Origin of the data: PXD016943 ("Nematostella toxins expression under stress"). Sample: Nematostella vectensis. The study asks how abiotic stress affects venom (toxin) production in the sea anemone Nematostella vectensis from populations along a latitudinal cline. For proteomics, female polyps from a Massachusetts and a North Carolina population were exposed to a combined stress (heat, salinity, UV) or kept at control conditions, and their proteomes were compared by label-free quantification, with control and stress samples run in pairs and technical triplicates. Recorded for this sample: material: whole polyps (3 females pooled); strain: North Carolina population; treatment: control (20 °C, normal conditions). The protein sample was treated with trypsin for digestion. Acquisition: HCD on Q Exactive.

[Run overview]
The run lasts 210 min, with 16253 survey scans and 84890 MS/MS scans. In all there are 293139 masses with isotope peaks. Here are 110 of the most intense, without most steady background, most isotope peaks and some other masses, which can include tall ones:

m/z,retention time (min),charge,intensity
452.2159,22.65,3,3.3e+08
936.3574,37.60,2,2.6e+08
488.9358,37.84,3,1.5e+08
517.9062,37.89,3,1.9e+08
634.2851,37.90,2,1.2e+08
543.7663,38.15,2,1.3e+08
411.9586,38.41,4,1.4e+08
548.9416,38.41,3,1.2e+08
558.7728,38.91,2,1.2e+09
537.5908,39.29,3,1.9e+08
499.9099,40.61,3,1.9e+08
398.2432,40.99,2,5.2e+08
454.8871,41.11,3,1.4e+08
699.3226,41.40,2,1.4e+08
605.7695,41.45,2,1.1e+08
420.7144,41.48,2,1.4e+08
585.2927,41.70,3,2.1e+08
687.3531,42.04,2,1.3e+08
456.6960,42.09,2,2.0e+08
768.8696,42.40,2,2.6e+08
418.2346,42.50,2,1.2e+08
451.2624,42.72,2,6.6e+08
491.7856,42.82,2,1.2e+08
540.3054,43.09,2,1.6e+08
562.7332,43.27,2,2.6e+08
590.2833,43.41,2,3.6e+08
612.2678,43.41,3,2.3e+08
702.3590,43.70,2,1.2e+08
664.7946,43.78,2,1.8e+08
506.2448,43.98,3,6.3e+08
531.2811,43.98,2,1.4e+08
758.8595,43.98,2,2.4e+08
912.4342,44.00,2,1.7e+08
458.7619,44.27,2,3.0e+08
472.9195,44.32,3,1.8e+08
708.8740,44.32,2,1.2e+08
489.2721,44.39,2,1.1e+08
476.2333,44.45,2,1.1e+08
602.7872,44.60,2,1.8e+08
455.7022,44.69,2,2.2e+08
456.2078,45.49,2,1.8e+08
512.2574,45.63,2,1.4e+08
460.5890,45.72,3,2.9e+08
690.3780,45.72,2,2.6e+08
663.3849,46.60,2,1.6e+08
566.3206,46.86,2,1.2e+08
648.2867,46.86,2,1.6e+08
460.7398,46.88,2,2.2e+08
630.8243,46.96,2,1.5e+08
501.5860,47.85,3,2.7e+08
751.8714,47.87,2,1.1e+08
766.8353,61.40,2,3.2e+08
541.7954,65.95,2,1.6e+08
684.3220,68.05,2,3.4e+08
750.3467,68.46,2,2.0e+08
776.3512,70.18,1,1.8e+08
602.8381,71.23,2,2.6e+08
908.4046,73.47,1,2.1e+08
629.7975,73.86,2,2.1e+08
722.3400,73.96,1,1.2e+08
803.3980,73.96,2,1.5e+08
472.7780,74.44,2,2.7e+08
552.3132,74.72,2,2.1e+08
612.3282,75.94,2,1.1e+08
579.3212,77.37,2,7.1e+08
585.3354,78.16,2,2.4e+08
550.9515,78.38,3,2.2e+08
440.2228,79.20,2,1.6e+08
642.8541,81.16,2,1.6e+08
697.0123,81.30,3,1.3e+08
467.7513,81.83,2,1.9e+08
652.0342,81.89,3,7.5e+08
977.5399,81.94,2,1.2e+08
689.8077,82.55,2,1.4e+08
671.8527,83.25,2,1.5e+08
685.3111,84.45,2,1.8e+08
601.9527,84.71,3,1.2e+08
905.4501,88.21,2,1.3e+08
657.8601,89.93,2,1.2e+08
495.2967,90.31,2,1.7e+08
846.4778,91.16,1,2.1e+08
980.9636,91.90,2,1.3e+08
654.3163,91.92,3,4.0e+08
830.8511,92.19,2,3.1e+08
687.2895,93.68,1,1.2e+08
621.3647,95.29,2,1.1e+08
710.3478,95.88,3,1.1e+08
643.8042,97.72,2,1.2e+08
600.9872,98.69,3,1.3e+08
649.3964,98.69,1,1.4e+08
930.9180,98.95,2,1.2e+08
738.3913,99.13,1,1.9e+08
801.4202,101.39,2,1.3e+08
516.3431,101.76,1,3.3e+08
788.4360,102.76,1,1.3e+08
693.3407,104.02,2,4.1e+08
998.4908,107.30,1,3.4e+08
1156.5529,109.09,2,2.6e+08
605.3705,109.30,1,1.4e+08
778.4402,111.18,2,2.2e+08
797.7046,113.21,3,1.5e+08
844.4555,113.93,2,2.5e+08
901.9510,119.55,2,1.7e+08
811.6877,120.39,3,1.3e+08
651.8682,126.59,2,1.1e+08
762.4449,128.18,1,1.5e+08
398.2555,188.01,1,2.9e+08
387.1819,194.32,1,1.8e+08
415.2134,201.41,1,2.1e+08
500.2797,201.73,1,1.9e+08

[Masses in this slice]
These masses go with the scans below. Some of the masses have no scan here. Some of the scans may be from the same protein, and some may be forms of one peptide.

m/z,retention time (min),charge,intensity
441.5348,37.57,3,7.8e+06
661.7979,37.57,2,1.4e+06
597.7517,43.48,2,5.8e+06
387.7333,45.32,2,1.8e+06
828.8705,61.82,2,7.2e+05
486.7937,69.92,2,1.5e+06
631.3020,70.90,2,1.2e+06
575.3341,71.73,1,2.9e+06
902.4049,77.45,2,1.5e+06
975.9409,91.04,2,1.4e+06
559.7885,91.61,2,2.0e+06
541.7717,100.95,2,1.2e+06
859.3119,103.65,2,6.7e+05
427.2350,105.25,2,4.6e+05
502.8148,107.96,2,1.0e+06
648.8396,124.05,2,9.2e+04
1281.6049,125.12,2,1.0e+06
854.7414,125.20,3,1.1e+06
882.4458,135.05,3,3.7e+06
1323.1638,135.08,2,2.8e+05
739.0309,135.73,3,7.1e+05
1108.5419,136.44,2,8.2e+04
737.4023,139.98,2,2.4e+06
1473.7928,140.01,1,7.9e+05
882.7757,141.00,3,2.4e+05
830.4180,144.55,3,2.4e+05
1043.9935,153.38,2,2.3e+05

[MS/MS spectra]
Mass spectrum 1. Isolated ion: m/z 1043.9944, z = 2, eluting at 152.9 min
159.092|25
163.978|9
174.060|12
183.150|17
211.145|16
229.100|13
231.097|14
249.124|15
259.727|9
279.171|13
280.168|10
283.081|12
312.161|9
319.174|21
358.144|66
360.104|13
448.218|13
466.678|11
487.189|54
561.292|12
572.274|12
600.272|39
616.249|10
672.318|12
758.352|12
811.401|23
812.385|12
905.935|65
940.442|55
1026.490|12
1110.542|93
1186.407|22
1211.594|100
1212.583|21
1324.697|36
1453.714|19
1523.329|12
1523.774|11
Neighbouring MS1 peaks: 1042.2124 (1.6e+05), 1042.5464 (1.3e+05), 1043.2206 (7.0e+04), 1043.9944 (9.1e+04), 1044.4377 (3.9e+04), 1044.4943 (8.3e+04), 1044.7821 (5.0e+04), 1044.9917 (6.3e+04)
Possible sequences:
1. EFPMEELTGIESYLESGR (0.99)
Protein: CLIC N-terminal domain-containing protein (NEMVEDRAFT_v1g242968, A7S5C0)
Ions assigned:
  319.17 y3+
  448.22 y4+
  561.29 y5+
  811.40 y7+
  940.44 y8+
  1110.54 y10+
  1211.59 y11+
  1324.70 y12+
  1453.71 y13+
  905.94 y16++
  616.25 b5-H2O+
  249.12 a2+
  229.10 internal-PM
  358.14 internal-PME
  487.19 internal-PMEE
  600.27 internal-PMEEL

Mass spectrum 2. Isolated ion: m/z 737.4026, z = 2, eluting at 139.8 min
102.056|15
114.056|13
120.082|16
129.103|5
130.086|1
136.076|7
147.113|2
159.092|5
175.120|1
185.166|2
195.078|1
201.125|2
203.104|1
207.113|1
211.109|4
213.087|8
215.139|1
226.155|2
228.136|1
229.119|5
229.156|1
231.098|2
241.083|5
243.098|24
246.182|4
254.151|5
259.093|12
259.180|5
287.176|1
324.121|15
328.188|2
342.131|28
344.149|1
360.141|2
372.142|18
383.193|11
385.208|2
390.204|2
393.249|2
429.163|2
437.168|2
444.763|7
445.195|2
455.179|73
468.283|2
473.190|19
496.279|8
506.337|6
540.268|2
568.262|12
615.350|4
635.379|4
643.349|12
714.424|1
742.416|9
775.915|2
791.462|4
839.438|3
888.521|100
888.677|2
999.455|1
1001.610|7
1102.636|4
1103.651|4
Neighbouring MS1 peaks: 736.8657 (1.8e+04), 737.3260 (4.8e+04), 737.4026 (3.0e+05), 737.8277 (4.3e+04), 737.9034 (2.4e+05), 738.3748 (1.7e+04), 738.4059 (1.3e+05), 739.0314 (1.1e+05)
Possible sequences:
1. (ac)-AEETIPGVELFVK (0.99)
Protein: CLIC N-terminal domain-containing protein (NEMVEDRAFT_v1g242968, A7S5C0)
Ions assigned:
  147.11 y1+
  246.18 y2+
  393.25 y3+
  506.34 y4+
  635.38 y5+
  791.46 y7+
  888.52 y8+
  444.76 y8++
  1001.61 y9+
  114.06 b1+
  243.10 b2+
  372.14 b3+
  473.19 b4+
  129.10 y1-H2O+
  130.09 y1-NH3+
  229.16 y2-NH3+
  455.18 b4-H2O+
  568.26 b5-H2O+
  344.15 a3+
  445.20 a4+
  201.13 internal-VE-CO
  203.10 internal-ET-CO
  211.11 internal-VE-H2O
  213.09 internal-ET-H2O
  215.14 internal-TI
  229.12 internal-VE
  231.10 internal-ET
  241.08 internal-EE-H2O
  254.15 internal-PGV
  259.09 internal-EE
  342.13 internal-EET-H2O
  360.14 internal-EET
  383.19 internal-PGVE
  390.20 internal-ELF
  496.28 internal-PGVEL
  643.35 internal-PGVELF
  102.06 imm E
  120.08 imm F

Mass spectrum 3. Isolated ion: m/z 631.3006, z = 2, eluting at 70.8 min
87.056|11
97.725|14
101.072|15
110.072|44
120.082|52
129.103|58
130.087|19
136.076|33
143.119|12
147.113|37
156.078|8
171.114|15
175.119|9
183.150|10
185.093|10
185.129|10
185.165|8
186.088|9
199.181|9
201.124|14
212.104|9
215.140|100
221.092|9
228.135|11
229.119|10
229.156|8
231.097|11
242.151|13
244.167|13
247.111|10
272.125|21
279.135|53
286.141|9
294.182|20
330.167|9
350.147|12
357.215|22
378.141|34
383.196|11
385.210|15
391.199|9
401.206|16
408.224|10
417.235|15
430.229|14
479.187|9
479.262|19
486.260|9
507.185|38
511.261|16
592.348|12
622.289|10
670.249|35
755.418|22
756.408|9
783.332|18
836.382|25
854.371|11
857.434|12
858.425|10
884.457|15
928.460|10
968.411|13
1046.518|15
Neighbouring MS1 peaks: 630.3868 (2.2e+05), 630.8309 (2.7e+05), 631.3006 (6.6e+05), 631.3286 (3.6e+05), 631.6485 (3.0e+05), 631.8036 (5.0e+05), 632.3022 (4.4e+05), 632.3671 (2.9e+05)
Possible sequences:
1. (pyro)-QEHEYIANFK (0.99)
Protein: Microtubule-associated protein RP/EB family member 1 (NEMVEDRAFT_v1g196354, A7RFB4)
Ions assigned:
  147.11 y1+
  294.18 y2+
  408.22 y3+
  479.26 y4+
  592.35 y5+
  755.42 y6+
  884.46 y7+
  511.26 y8++
  378.14 b3+
  507.19 b4+
  670.25 b5+
  783.33 b6+
  854.37 b7+
  968.41 b8+
  129.10 y1-H2O+
  130.09 y1-NH3+
  391.20 y3-NH3+
  350.15 a3+
  479.19 a4+
  622.29 prec-H2O++
  185.13 internal-IA
  186.09 internal-AN
  87.06 imm N
  101.07 imm Q
  110.07 imm H
  120.08 imm F
  136.08 imm Y

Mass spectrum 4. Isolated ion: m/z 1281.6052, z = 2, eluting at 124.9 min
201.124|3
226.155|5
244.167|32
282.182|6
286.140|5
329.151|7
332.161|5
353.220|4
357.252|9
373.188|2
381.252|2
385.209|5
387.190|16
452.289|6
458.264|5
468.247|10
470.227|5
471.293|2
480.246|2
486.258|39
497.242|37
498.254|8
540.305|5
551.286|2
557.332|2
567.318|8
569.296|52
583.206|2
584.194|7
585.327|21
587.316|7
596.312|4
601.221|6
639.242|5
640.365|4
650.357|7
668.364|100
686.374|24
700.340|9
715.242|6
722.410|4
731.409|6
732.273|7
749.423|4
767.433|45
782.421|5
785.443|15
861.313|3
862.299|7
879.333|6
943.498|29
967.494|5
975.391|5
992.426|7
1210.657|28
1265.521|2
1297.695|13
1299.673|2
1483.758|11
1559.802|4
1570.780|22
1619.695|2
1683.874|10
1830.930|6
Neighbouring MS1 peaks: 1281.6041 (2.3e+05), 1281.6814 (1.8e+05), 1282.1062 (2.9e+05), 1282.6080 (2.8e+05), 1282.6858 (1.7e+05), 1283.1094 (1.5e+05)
Possible sequences:
1. DGEGNQMFLSGESPGLPDC(cam)TLLPK (0.90)
Protein: CLIC N-terminal domain-containing protein (NEMVEDRAFT_v1g242968, A7S5C0)
Ions assigned:
  244.17 y2+
  357.25 y3+
  731.41 y6+
  943.50 y8+
  1210.66 y11+
  1297.70 y12+
  1483.76 y14+
  1570.78 y15+
  1683.87 y16+
  1830.93 y17+
  601.22 b6+
  732.27 b7+
  879.33 b8+
  992.43 b9+
  1265.52 b12+
  1619.70 b16+
  226.16 y2-H2O+
  583.21 b6-H2O+
  584.19 b6-NH3+
  715.24 b7-NH3+
  861.31 b8-H2O+
  862.30 b8-NH3+
  975.39 b9-NH3+
  387.19 internal-LSGE
  480.25 internal-PGLPD
  700.34 internal-PDC(cam)TLL

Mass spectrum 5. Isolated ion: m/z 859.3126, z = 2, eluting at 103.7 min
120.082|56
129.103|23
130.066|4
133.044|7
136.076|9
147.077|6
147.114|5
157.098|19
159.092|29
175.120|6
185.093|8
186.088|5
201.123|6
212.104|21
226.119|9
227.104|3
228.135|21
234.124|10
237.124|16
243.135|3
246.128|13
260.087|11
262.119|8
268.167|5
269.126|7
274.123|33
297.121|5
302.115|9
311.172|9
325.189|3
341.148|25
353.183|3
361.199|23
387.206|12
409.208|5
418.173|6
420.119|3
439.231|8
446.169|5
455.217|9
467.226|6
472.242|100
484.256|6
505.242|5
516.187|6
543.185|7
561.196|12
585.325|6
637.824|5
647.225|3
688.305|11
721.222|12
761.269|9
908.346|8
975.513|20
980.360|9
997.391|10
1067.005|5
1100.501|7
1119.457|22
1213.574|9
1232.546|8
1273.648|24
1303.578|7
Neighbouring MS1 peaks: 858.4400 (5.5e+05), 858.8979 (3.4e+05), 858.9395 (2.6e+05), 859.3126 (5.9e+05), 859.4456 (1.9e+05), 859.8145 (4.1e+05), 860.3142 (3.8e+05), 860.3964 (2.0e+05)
Possible sequences:
1. SGDWDC(cam)PSC(cam)GNMNFA (0.85)
Protein: Uncharacterized protein (NEMVEDRAFT_v1g237806, A7RF99)
Ions assigned:
  237.12 y2+
  997.39 y9+
  260.09 b3+
  446.17 b4+
  561.20 b5+
  721.22 b6+
  980.36 y9-NH3+
  543.19 b5-H2O+
  418.17 a4+
  516.19 internal-PSC(cam)GN
  647.23 internal-PSC(cam)GNM
  120.08 imm F
  133.04 imm C(cam)
  159.09 imm W

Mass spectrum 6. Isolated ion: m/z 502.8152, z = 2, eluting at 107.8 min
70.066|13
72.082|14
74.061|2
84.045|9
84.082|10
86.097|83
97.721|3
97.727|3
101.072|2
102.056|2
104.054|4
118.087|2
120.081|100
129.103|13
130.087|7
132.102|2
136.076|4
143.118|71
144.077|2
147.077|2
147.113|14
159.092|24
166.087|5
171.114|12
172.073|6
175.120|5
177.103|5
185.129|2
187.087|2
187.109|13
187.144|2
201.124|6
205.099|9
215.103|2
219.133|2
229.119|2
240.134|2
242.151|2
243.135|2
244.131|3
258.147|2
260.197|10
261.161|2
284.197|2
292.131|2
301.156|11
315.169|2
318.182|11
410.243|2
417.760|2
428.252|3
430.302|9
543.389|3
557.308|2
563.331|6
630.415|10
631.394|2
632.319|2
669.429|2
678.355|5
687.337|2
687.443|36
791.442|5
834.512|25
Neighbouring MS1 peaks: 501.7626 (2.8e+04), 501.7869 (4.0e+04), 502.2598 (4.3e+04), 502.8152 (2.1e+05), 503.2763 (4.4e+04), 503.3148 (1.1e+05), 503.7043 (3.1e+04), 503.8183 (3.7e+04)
Possible sequences:
1. GLFGSIGIIK (0.99)
Protein: Uncharacterized protein (NEMVEDRAFT_v1g237806, A7RF99)
Ions assigned:
  147.11 y1+
  260.20 y2+
  430.30 y4+
  543.39 y5+
  630.42 y6+
  687.44 y7+
  834.51 y8+
  417.76 y8++
  171.11 b2+
  318.18 b3+
  129.10 y1-H2O+
  130.09 y1-NH3+
  669.43 y7-H2O+
  557.31 b6-H2O+
  143.12 a2+
  177.10 internal-FG-CO
  201.12 internal-SI
  205.10 internal-FG
  240.13 internal-GSI-H2O
  258.15 internal-GSI
  261.16 internal-LF
  284.20 internal-IGI
  292.13 internal-FGS
  315.17 internal-GSIG
  84.08 imm K-NH3
  86.10 imm L/I
  120.08 imm F

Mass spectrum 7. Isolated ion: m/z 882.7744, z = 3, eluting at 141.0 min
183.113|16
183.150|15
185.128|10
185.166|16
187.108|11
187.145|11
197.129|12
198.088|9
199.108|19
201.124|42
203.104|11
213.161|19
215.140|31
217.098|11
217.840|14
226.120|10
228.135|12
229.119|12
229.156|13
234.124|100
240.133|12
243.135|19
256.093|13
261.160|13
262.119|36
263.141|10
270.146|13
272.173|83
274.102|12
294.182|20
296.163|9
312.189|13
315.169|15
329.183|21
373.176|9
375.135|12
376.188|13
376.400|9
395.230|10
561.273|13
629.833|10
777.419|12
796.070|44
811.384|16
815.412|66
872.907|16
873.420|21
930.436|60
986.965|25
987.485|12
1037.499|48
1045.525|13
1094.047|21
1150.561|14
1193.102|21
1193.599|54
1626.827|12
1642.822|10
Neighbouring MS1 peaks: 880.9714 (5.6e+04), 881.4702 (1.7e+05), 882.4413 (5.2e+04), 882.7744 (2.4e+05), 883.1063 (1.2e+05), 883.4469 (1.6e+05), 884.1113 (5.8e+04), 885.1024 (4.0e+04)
Possible sequences:
1. NFPTLTLDN(deam)GAEVLDDLDEIERR (0.90)
Protein: CLIC N-terminal domain-containing protein (NEMVEDRAFT_v1g242968, A7S5C0)
Ions assigned:
  1045.53 y8+
  815.41 y14++
  872.91 y15++
  930.44 y16++
  986.97 y17++
  1037.50 y18++
  1094.05 y19++
  1193.10 y21++
  262.12 b2+
  234.12 a2+
  294.18 internal-PTL-H2O
  312.19 internal-PTL
  1193.60 y21++ 13C

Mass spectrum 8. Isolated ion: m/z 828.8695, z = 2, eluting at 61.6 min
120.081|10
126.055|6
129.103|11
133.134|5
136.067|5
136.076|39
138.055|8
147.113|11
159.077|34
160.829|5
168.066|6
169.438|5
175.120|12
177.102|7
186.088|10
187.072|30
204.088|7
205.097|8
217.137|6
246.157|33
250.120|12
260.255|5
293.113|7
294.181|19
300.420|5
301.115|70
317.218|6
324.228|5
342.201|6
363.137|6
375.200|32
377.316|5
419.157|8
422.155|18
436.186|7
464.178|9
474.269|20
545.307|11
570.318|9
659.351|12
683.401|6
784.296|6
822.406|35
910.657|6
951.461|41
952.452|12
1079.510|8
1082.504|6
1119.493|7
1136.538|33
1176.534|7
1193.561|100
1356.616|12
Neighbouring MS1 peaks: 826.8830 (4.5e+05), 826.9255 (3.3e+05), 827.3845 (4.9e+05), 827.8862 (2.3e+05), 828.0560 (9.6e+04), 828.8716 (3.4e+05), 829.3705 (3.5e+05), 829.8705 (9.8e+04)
Possible sequences:
1. DANYGGQEYNAVEAR (0.99)
Protein: Microtubule-associated protein RP/EB family member 1 (NEMVEDRAFT_v1g196354, A7RFB4)
Ions assigned:
  175.12 y1+
  246.16 y2+
  375.20 y3+
  474.27 y4+
  545.31 y5+
  659.35 y6+
  822.41 y7+
  951.46 y8+
  1079.51 y9+
  1136.54 y10+
  1193.56 y11+
  1356.62 y12+
  187.07 b2+
  301.12 b3+
  464.18 b4+
  1176.53 y11-NH3+
  159.08 a2+
  436.19 a4+
  186.09 internal-AN
  293.11 internal-EY
  136.08 imm Y

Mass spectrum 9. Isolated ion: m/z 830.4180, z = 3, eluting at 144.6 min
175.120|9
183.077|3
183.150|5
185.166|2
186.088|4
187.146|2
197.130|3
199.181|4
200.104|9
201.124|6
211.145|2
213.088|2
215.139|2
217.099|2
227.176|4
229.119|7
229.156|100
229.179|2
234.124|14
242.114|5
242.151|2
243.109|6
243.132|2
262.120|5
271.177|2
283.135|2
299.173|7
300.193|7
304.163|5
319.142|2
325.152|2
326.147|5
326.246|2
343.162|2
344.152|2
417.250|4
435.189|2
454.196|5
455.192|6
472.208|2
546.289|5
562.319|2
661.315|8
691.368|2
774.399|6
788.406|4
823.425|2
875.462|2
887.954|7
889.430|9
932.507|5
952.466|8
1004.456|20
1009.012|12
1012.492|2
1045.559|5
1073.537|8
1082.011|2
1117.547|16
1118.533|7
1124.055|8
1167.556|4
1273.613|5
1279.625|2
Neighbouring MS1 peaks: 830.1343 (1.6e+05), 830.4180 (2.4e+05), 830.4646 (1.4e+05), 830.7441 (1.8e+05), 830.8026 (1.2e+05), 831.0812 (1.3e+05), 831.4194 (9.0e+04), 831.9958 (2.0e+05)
Possible sequences:
1. NFPTLTLDNGAEVLDDLDEIER (0.90)
Protein: CLIC N-terminal domain-containing protein (NEMVEDRAFT_v1g242968, A7S5C0)
Ions assigned:
  175.12 y1+
  304.16 y2+
  417.25 y3+
  546.29 y4+
  661.32 y5+
  774.40 y6+
  889.43 y7+
  1004.46 y8+
  1117.55 y9+
  262.12 b2+
  1073.54 b10+
  1273.61 b12+
  234.12 a2+
  243.11 internal-NGA
  343.16 internal-LDN

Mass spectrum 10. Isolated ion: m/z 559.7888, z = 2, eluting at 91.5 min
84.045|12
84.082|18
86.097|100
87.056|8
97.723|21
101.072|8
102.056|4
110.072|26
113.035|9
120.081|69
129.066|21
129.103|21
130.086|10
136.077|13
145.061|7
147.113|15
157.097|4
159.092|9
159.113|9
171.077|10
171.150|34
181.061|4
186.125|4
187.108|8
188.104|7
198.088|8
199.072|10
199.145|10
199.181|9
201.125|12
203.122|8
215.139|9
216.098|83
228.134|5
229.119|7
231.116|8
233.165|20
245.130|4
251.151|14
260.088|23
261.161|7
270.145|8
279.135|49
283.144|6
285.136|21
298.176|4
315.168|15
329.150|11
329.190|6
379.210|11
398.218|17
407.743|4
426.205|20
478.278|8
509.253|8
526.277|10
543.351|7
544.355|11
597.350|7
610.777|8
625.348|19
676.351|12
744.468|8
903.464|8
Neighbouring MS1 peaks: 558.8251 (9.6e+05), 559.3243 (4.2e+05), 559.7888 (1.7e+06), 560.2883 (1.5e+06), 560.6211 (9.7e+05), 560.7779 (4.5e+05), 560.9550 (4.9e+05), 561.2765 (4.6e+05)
Possible sequences:
1. TNVQLHFPY (0.98)
Protein: CLIC N-terminal domain-containing protein (NEMVEDRAFT_v1g242968, A7S5C0)
Ions assigned:
  279.14 y2+
  426.21 y3+
  676.35 y5+
  903.46 y7+
  509.25 y8++
  216.10 b2+
  315.17 b3+
  198.09 b2-H2O+
  199.07 b2-NH3+
  188.10 a2+
  228.13 internal-VQ
  245.13 internal-FP
  251.15 internal-LH
  285.14 internal-HF
  379.21 internal-QLH
  398.22 internal-LHF
  478.28 internal-VQLH
  526.28 internal-QLHF
  84.05 imm Q-NH3
  86.10 imm L/I
  87.06 imm N
  101.07 imm Q
  110.07 imm H
  120.08 imm F
  136.08 imm Y

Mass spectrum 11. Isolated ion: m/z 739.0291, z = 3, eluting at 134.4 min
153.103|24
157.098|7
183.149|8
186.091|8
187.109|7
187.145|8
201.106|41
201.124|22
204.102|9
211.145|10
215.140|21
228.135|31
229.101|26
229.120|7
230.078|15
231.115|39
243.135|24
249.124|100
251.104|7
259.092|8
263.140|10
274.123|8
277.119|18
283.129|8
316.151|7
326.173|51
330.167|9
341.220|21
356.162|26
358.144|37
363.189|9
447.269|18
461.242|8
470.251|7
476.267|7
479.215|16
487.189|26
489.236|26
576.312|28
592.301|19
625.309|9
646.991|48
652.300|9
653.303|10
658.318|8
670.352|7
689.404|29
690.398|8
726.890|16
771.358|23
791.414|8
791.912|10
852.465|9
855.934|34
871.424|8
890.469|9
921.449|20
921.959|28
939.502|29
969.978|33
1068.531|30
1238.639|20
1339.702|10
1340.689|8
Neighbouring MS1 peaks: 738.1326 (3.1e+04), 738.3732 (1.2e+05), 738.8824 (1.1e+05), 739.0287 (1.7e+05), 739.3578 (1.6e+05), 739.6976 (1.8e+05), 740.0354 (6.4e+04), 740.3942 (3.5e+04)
Against scan 1, this peptide measures about 128.09 Da heavier. Moved by the same mass: scan 1's y3+ to 447.27 (y4+ here), y4+ to 576.31 (y5+ here), y7+ to 939.50 (y8+ here), y8+ to 1068.53 (y9+ here), y10+ to 1238.64 (y11+ here).
Possible sequences:
1. EFPMEELTGIESYLESGRK (0.99)
Protein: CLIC N-terminal domain-containing protein (NEMVEDRAFT_v1g242968, A7S5C0)
Ions assigned:
  447.27 y4+
  576.31 y5+
  689.40 y6+
  852.47 y7+
  939.50 y8+
  470.25 y8++
  1068.53 y9+
  1238.64 y11+
  1339.70 y12+
  670.35 y12++
  726.89 y13++
  791.41 y14++
  855.93 y15++
  921.45 y16++
  969.98 y17++
  646.99 y17+++
  277.12 b2+
  461.24 y8-H2O++
  356.16 b3-H2O+
  249.12 a2+
  330.17 internal-IES
  358.14 internal-PME
  487.19 internal-PMEE
  791.91 y14++ 13C
  921.96 y16++ 13C

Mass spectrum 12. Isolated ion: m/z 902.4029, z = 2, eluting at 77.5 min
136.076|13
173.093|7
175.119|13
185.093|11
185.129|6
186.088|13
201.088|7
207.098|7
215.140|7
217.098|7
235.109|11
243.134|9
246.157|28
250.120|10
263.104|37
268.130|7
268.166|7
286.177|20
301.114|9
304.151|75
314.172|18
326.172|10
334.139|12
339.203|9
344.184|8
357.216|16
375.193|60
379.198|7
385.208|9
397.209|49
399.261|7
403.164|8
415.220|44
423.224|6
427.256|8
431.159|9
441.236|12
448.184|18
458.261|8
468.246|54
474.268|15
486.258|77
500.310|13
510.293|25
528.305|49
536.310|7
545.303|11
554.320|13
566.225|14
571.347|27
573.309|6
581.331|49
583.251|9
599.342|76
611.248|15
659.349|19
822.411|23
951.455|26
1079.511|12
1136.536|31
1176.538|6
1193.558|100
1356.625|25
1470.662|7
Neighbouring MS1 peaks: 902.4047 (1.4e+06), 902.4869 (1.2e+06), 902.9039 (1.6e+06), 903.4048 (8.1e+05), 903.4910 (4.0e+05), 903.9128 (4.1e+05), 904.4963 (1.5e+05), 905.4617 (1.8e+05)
Compared with scan 8, the neutral mass is about 147.07 Da heavier. Recurring here: that scan's y5+, y6+, y7+, y8+, y9+, y10+, y11+ and y12+. Moved by the same mass: scan 8's b2+ to 334.14 (b3+ here), b3+ to 448.18 (b4+ here), b4+ to 611.25 (b5+ here).
Possible sequences:
1. FDANYGGQEYNAVEAR (0.99)
Protein: Microtubule-associated protein RP/EB family member 1 (NEMVEDRAFT_v1g196354, A7RFB4)
Ions assigned:
  175.12 y1+
  246.16 y2+
  474.27 y4+
  545.30 y5+
  659.35 y6+
  822.41 y7+
  951.46 y8+
  1079.51 y9+
  1136.54 y10+
  1193.56 y11+
  1356.63 y12+
  1470.66 y13+
  263.10 b2+
  334.14 b3+
  448.18 b4+
  611.25 b5+
  1176.54 y11-NH3+
  431.16 b4-NH3+
  235.11 a2+
  583.25 a5+
  301.11 internal-DAN
  136.08 imm Y

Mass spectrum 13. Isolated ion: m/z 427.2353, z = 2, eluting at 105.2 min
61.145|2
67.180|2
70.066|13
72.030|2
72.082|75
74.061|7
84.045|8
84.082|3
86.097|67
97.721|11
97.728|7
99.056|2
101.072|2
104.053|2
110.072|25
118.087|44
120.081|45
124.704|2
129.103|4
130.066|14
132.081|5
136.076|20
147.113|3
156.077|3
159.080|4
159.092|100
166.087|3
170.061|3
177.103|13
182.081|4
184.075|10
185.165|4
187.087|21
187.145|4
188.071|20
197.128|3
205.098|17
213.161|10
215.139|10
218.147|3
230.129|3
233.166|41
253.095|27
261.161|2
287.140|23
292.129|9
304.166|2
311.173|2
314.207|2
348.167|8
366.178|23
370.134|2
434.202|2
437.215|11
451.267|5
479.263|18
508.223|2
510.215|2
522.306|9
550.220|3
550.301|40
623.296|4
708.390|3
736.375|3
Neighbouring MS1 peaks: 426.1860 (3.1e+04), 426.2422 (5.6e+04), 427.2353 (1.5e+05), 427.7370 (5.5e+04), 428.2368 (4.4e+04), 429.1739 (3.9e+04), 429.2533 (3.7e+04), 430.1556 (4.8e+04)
Possible sequences:
1. HDLIAWV (0.90)
Protein: Microtubule-associated protein RP/EB family member 1 (NEMVEDRAFT_v1g196354, A7RFB4)
Ions assigned:
  118.09 y1+
  304.17 y2+
  253.10 b2+
  366.18 b3+
  479.26 b4+
  550.30 b5+
  736.38 b6+
  348.17 b3-H2O+
  451.27 a4+
  522.31 a5+
  708.39 a6+
  72.08 imm V
  86.10 imm L/I
  110.07 imm H
  159.09 imm W

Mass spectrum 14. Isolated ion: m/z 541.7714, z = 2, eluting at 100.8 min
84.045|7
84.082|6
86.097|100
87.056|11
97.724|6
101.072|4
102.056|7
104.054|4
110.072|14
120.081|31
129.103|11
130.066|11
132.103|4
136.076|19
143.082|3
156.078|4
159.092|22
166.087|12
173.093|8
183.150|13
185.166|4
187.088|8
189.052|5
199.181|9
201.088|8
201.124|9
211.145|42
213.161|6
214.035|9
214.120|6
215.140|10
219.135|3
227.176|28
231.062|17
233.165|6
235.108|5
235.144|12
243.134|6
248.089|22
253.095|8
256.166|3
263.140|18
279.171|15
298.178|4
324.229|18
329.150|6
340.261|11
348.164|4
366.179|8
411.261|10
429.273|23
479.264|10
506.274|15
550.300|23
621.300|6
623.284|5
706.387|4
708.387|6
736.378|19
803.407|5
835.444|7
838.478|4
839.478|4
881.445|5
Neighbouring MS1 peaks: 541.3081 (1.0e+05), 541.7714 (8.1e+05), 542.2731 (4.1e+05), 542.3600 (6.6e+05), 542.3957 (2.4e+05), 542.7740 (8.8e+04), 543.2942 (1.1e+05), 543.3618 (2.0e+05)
Against scan 13, the neutral mass is about 229.07 Da heavier. Recurring here: scan 13's b2+, b3+, b4+, b5+ and b6+.
Possible sequences:
1. HDLIAWVND (0.99)
Protein: Microtubule-associated protein RP/EB family member 1 (NEMVEDRAFT_v1g196354, A7RFB4)
Ions assigned:
  248.09 y2+
  253.10 b2+
  366.18 b3+
  479.26 b4+
  550.30 b5+
  736.38 b6+
  835.44 b7+
  231.06 y2-NH3+
  329.15 y3-H2O+
  708.39 a6+
  86.10 imm L/I
  87.06 imm N
  110.07 imm H
  159.09 imm W

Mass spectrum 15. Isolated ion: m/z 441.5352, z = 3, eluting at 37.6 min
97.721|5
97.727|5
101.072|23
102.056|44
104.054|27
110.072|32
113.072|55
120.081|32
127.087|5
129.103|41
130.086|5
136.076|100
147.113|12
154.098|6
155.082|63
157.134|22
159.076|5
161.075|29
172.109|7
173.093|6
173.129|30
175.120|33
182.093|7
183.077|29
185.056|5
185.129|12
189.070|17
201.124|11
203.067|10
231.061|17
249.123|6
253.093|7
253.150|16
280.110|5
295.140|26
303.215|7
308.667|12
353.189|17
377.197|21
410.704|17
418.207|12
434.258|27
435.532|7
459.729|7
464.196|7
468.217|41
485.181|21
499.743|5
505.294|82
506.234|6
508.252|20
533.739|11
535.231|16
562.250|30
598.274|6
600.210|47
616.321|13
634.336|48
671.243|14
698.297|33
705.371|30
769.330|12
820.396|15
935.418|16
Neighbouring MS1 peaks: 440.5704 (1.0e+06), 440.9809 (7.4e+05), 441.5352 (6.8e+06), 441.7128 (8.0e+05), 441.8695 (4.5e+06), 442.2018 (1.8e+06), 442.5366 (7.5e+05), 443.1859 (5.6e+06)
Possible sequences:
1. QAGMDDAEAMRK (0.99)
Protein: CLIC N-terminal domain-containing protein (NEMVEDRAFT_v1g242968, A7S5C0)
Ions assigned:
  147.11 y1+
  303.22 y2+
  434.26 y3+
  505.29 y4+
  253.15 y4++
  634.34 y5+
  705.37 y6+
  353.19 y6++
  820.40 y7+
  410.70 y7++
  935.42 y8+
  468.22 y8++
  533.74 y9++
  562.25 y10++
  129.10 y1-H2O+
  130.09 y1-NH3+
  616.32 y5-H2O+
  308.67 y5-H2O++
  182.09 b2-H2O+
  183.08 b2-NH3+
  485.18 b5-H2O+
  600.21 b6-H2O+
  671.24 b7-H2O+
  101.07 a1+
  172.11 a2+
  435.53 prec-H2O+++
  161.08 internal-GM-CO
  189.07 internal-GM
  203.07 internal-DD-CO
  231.06 internal-DD
  102.06 imm E
  104.05 imm M

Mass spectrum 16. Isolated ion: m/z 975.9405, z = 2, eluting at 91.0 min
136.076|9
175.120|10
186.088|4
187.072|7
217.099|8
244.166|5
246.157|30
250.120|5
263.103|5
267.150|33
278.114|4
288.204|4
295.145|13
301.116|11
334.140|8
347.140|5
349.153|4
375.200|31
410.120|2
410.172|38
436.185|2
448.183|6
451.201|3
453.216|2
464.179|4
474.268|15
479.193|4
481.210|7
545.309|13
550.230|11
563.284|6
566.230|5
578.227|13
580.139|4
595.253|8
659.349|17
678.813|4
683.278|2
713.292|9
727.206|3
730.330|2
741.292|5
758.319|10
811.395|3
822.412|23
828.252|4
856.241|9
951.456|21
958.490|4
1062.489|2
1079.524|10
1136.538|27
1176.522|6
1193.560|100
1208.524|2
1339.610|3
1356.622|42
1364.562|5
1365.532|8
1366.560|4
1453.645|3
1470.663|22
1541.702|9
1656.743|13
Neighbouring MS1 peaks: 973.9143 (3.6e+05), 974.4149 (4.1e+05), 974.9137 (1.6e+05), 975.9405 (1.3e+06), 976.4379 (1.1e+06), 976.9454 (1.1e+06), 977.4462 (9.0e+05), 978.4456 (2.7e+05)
Relative to scan 12, this peptide measures about 147.08 Da heavier. Shared peaks include scan 12's y6+, y7+, y8+, y9+, y10+, y11+, y12+ and y13+. Moved by the same mass: scan 12's b2+ to 410.17 (b3+ here), b3+ to 481.21 (b4+ here), b4+ to 595.25 (b5+ here), b5+ to 758.32 (b6+ here).
Possible sequences:
1. FFDANYGGQEYNAVEAR (0.99)
Protein: Microtubule-associated protein RP/EB family member 1 (NEMVEDRAFT_v1g196354, A7RFB4)
Ions assigned:
  175.12 y1+
  246.16 y2+
  375.20 y3+
  474.27 y4+
  545.31 y5+
  659.35 y6+
  822.41 y7+
  951.46 y8+
  1079.52 y9+
  1136.54 y10+
  1193.56 y11+
  1356.62 y12+
  678.81 y12++
  1470.66 y13+
  1541.70 y14+
  1656.74 y15+
  295.15 b2+
  410.17 b3+
  481.21 b4+
  595.25 b5+
  758.32 b6+
  1062.49 y9-NH3+
  1176.52 y11-NH3+
  1453.65 y13-NH3+
  578.23 b5-NH3+
  741.29 b6-NH3+
  267.15 a2+
  453.22 a4+
  186.09 internal-AN
  187.07 internal-DA
  250.12 internal-NY-CO
  263.10 internal-FD
  278.11 internal-NY
  301.12 internal-DAN
  334.14 internal-FDA
  349.15 internal-ANY
  448.18 internal-FDAN
  464.18 internal-DANY
  136.08 imm Y

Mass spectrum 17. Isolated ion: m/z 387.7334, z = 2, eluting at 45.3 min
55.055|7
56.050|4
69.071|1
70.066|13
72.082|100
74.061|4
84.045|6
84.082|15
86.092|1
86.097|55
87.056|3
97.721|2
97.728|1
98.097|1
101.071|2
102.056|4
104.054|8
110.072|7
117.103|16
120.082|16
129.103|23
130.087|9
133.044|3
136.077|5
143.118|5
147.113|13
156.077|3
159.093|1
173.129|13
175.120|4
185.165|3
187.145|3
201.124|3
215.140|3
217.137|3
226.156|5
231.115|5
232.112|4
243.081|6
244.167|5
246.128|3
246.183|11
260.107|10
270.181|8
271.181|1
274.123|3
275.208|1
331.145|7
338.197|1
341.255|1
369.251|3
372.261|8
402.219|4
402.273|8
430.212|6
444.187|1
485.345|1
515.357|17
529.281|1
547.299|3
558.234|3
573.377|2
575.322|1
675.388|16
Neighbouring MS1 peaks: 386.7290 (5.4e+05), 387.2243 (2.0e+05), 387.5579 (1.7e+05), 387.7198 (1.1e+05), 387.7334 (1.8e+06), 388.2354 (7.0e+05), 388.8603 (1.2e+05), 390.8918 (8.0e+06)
Possible sequences:
1. VC(cam)LGVVK (0.99)
Protein: CLIC N-terminal domain-containing protein (NEMVEDRAFT_v1g242968, A7S5C0)
Ions assigned:
  147.11 y1+
  246.18 y2+
  402.27 y4+
  515.36 y5+
  675.39 y6+
  338.20 y6++
  260.11 b2+
  430.21 b4+
  529.28 b5+
  129.10 y1-H2O+
  130.09 y1-NH3+
  232.11 a2+
  402.22 a4+
  246.13 internal-C(cam)L-CO
  270.18 internal-LGV
  274.12 internal-C(cam)L
  331.15 internal-C(cam)LG
  369.25 internal-LGVV
  72.08 imm V
  84.08 imm K-NH3
  86.10 imm L/I
  133.04 imm C(cam)

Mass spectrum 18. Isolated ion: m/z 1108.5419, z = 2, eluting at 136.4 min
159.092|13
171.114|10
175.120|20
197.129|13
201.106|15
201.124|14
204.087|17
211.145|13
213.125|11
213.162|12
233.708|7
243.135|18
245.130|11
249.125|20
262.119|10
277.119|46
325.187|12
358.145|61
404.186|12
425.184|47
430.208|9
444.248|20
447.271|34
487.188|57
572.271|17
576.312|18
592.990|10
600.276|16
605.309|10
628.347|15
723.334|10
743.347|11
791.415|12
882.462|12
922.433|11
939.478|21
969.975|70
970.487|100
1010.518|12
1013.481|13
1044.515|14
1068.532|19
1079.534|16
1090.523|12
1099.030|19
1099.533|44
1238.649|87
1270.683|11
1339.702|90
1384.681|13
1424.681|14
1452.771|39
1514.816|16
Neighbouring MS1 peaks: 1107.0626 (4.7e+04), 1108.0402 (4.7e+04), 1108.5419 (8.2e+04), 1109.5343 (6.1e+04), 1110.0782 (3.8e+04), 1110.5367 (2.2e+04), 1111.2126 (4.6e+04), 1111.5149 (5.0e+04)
Possible sequences:
1. EFPMEELTGIESYLESGRK as its M+1 isotope (0.99)
Protein: CLIC N-terminal domain-containing protein (NEMVEDRAFT_v1g242968, A7S5C0)
Ions assigned:
  447.27 y4+
  576.31 y5+
  939.48 y8+
  1068.53 y9+
  1238.65 y11+
  1339.70 y12+
  1452.77 y13+
  791.42 y14++
  969.98 y17++
  277.12 b2+
  249.13 a2+
  1099.03 prec-H2O++
  1099.53 prec-NH3++
  171.11 internal-GI
  243.14 internal-EL
  245.13 internal-FP
  358.15 internal-PME
  430.21 internal-ESGR
  487.19 internal-PMEE
  600.28 internal-PMEEL

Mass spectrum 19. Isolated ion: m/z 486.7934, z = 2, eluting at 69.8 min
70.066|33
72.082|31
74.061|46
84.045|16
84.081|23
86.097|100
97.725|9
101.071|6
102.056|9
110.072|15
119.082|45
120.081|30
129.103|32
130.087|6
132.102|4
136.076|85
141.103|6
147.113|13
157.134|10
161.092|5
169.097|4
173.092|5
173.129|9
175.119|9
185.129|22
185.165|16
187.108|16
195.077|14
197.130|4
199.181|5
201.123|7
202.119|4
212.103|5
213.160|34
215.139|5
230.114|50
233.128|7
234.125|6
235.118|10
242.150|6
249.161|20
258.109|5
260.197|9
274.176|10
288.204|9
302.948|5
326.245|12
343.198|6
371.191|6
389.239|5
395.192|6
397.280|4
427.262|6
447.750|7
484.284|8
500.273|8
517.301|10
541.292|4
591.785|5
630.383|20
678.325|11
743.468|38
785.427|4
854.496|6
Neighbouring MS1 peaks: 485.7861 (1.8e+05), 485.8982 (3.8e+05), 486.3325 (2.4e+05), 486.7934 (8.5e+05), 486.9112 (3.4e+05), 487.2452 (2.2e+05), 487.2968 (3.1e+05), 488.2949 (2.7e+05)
Possible sequences:
1. TQLLQELK (0.99)
Protein: CLIC N-terminal domain-containing protein (NEMVEDRAFT_v1g242968, A7S5C0)
Ions assigned:
  147.11 y1+
  260.20 y2+
  389.24 y3+
  517.30 y4+
  630.38 y5+
  743.47 y6+
  230.11 b2+
  343.20 b3+
  129.10 y1-H2O+
  130.09 y1-NH3+
  500.27 y4-NH3+
  854.50 y7-NH3+
  427.26 y7-H2O++
  212.10 b2-H2O+
  74.06 a1+
  202.12 a2+
  371.19 internal-LQE
  84.05 imm E-H2O
  84.08 imm K-NH3
  86.10 imm L/I
  101.07 imm Q
  102.06 imm E

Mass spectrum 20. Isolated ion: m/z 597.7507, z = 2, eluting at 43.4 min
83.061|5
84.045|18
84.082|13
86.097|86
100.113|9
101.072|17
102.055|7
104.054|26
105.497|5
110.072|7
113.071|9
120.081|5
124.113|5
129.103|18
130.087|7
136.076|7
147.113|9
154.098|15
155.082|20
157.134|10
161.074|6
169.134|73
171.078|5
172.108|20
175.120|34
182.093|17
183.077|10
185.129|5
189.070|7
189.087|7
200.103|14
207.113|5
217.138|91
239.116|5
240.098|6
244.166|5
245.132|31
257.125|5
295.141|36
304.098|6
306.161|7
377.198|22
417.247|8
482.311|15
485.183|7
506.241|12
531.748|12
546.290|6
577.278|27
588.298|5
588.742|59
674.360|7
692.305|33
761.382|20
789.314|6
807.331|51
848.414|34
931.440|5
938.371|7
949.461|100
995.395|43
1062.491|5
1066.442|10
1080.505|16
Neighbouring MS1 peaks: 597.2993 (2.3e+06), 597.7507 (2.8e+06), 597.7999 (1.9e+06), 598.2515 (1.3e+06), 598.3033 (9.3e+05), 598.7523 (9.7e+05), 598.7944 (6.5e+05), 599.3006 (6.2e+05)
Compared with scan 15, the neutral mass is about 128.10 Da lighter. Moved by the same mass: scan 15's y2+ to 175.12 (y1+ here), y3+ to 306.16 (y2+ here), y4+ to 377.20 (y3+ here), y5+ to 506.24 (y4+ here), y6+ to 577.28 (y5+ here).
Possible sequences:
1. QAGMDDAEAMR (0.99)
Protein: CLIC N-terminal domain-containing protein (NEMVEDRAFT_v1g242968, A7S5C0)
Ions assigned:
  175.12 y1+
  306.16 y2+
  377.20 y3+
  506.24 y4+
  577.28 y5+
  692.31 y6+
  807.33 y7+
  938.37 y8+
  995.40 y9+
  1066.44 y10+
  200.10 b2+
  257.13 b3+
  182.09 b2-H2O+
  183.08 b2-NH3+
  239.12 b3-H2O+
  240.10 b3-NH3+
  485.18 b5-H2O+
  101.07 a1+
  172.11 a2+
  588.74 prec-H2O++
  304.10 internal-GMD
  84.05 imm E-H2O
  102.06 imm E
  104.05 imm M

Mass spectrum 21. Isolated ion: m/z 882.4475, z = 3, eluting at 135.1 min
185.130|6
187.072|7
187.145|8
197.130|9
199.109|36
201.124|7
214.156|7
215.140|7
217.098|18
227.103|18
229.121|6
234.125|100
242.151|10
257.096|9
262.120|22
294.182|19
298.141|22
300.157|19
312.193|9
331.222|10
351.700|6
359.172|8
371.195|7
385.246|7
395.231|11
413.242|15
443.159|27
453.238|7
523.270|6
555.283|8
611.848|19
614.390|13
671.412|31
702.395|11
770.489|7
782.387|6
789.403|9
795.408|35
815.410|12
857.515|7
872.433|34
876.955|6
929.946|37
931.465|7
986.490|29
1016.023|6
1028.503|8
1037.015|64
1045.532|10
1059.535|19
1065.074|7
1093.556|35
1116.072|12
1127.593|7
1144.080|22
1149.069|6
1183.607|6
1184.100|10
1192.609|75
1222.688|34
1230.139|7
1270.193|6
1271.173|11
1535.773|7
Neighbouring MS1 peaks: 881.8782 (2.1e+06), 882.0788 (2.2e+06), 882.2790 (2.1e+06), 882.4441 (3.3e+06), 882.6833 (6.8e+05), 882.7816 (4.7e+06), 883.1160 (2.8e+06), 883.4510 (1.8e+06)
Relative to scan 7, the neutral mass is about 0.98 Da lighter. The peaks in common include that scan's b2+, y8+ and y14++. Moved by the same mass, divided by the ion's charge: that scan's y15++ to 872.43, y16++ to 929.95, y17++ to 986.49, y18++ to 1037.02, y19++ to 1093.56.
Possible sequences:
1. NFPTLTLDNGAEVLDDLDEIERR (0.99)
Protein: CLIC N-terminal domain-containing protein (NEMVEDRAFT_v1g242968, A7S5C0)
Ions assigned:
  331.22 y2+
  702.40 y5+
  351.70 y5++
  1045.53 y8+
  523.27 y8++
  815.41 y14++
  872.43 y15++
  929.95 y16++
  986.49 y17++
  1037.02 y18++
  1093.56 y19++
  1144.08 y20++
  1192.61 y21++
  795.41 y21+++
  262.12 b2+
  359.17 b3+
  1028.50 y8-NH3+
  1183.61 y21-H2O++
  1184.10 y21-NH3++
  234.13 a2+
  187.15 internal-TL-CO
  197.13 internal-TL-H2O
  199.11 internal-PT
  201.12 internal-LD-CO
  215.14 internal-TL
  229.12 internal-LD
  294.18 internal-PTL-H2O
  300.16 internal-AEV
  312.19 internal-PTL
  413.24 internal-PTLT

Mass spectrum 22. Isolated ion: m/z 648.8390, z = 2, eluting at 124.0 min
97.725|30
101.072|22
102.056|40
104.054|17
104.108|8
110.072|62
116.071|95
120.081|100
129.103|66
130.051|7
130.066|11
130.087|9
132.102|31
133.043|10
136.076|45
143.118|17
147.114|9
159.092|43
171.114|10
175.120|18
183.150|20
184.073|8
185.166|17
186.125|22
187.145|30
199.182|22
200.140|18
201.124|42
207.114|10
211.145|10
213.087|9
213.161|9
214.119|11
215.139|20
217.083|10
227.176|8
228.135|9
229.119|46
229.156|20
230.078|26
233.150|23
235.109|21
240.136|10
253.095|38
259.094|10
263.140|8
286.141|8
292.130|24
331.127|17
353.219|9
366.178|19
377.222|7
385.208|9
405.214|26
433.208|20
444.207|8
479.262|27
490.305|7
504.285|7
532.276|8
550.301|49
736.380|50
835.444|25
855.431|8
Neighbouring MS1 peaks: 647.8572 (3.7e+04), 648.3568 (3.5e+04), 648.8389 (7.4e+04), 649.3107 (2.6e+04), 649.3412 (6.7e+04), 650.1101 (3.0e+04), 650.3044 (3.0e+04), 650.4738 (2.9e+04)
Relative to scan 14, the neutral mass is about 214.14 Da heavier. Shared peaks include scan 14's b2+, b3+, b4+, b5+, b6+ and b7+.
Possible sequences:
1. HDLIAWVNDTL (0.99)
Protein: Microtubule-associated protein RP/EB family member 1 (NEMVEDRAFT_v1g196354, A7RFB4)
Ions assigned:
  132.10 y1+
  233.15 y2+
  253.10 b2+
  366.18 b3+
  479.26 b4+
  550.30 b5+
  736.38 b6+
  835.44 b7+
  215.14 y2-H2O+
  444.21 y4-H2O+
  331.13 internal-NDT
  110.07 imm H
  159.09 imm W

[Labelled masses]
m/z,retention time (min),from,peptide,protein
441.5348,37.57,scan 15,QAGMDDAEAMRK,CLIC N-terminal domain-containing protein (A7S5C0)
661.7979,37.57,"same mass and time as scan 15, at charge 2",QAGMDDAEAMRK,CLIC N-terminal domain-containing protein (A7S5C0)
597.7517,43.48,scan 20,QAGMDDAEAMR,CLIC N-terminal domain-containing protein (A7S5C0)
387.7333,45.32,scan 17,VC(cam)LGVVK,CLIC N-terminal domain-containing protein (A7S5C0)
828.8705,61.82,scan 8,DANYGGQEYNAVEAR,Microtubule-associated protein RP/EB family member 1 (A7RFB4)
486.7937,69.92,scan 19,TQLLQELK,CLIC N-terminal domain-containing protein (A7S5C0)
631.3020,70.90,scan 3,(pyro)-QEHEYIANFK,Microtubule-associated protein RP/EB family member 1 (A7RFB4)
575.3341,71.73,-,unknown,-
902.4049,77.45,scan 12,FDANYGGQEYNAVEAR,Microtubule-associated protein RP/EB family member 1 (A7RFB4)
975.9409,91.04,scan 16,FFDANYGGQEYNAVEAR,Microtubule-associated protein RP/EB family member 1 (A7RFB4)
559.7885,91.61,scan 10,TNVQLHFPY,CLIC N-terminal domain-containing protein (A7S5C0)
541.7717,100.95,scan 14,HDLIAWVND,Microtubule-associated protein RP/EB family member 1 (A7RFB4)
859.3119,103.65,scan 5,SGDWDC(cam)PSC(cam)GNMNFA,Uncharacterized protein (A7RF99)
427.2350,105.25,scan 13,HDLIAWV,Microtubule-associated protein RP/EB family member 1 (A7RFB4)
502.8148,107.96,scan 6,GLFGSIGIIK,Uncharacterized protein (A7RF99)
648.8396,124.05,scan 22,HDLIAWVNDTL,Microtubule-associated protein RP/EB family member 1 (A7RFB4)
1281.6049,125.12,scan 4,DGEGNQMFLSGESPGLPDC(cam)TLLPK,CLIC N-terminal domain-containing protein (A7S5C0)
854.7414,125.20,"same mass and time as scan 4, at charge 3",DGEGNQMFLSGESPGLPDC(cam)TLLPK,CLIC N-terminal domain-containing protein (A7S5C0)
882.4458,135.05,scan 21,NFPTLTLDNGAEVLDDLDEIERR,CLIC N-terminal domain-containing protein (A7S5C0)
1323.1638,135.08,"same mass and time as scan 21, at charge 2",NFPTLTLDNGAEVLDDLDEIERR,CLIC N-terminal domain-containing protein (A7S5C0)
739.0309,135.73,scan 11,EFPMEELTGIESYLESGRK,CLIC N-terminal domain-containing protein (A7S5C0)
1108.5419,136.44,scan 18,EFPMEELTGIESYLESGRK as its M+1 isotope,CLIC N-terminal domain-containing protein (A7S5C0)
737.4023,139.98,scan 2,(ac)-AEETIPGVELFVK,CLIC N-terminal domain-containing protein (A7S5C0)
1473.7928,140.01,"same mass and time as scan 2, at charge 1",(ac)-AEETIPGVELFVK,CLIC N-terminal domain-containing protein (A7S5C0)
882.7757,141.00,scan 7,NFPTLTLDN(deam)GAEVLDDLDEIERR,CLIC N-terminal domain-containing protein (A7S5C0)
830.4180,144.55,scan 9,NFPTLTLDNGAEVLDDLDEIER,CLIC N-terminal domain-containing protein (A7S5C0)
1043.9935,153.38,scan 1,EFPMEELTGIESYLESGR,CLIC N-terminal domain-containing protein (A7S5C0)

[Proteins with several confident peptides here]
- Scans 1, 2, 4, 7, 9, 10, 11, 15, 17, 18, 19, 20 and 21: 11 peptides of CLIC N-terminal domain-containing protein (NEMVEDRAFT_v1g242968, A7S5C0). These scans cover residues 2-14, 54-62, 64-86, 140-147, 161-184, 190-215 and 236-247 of its 253 residues.
- Scans 3, 8, 12, 13, 14, 16 and 22: 7 peptides of Microtubule-associated protein RP/EB family member 1 (NEMVEDRAFT_v1g196354, A7RFB4). These scans cover residues 18-28, 67-76 and 114-130 of its 211 residues.
- Scans 5 and 6: 2 peptides of Uncharacterized protein (NEMVEDRAFT_v1g237806, A7RF99). These scans cover residues 238-247 and 353-367 of its 441 residues.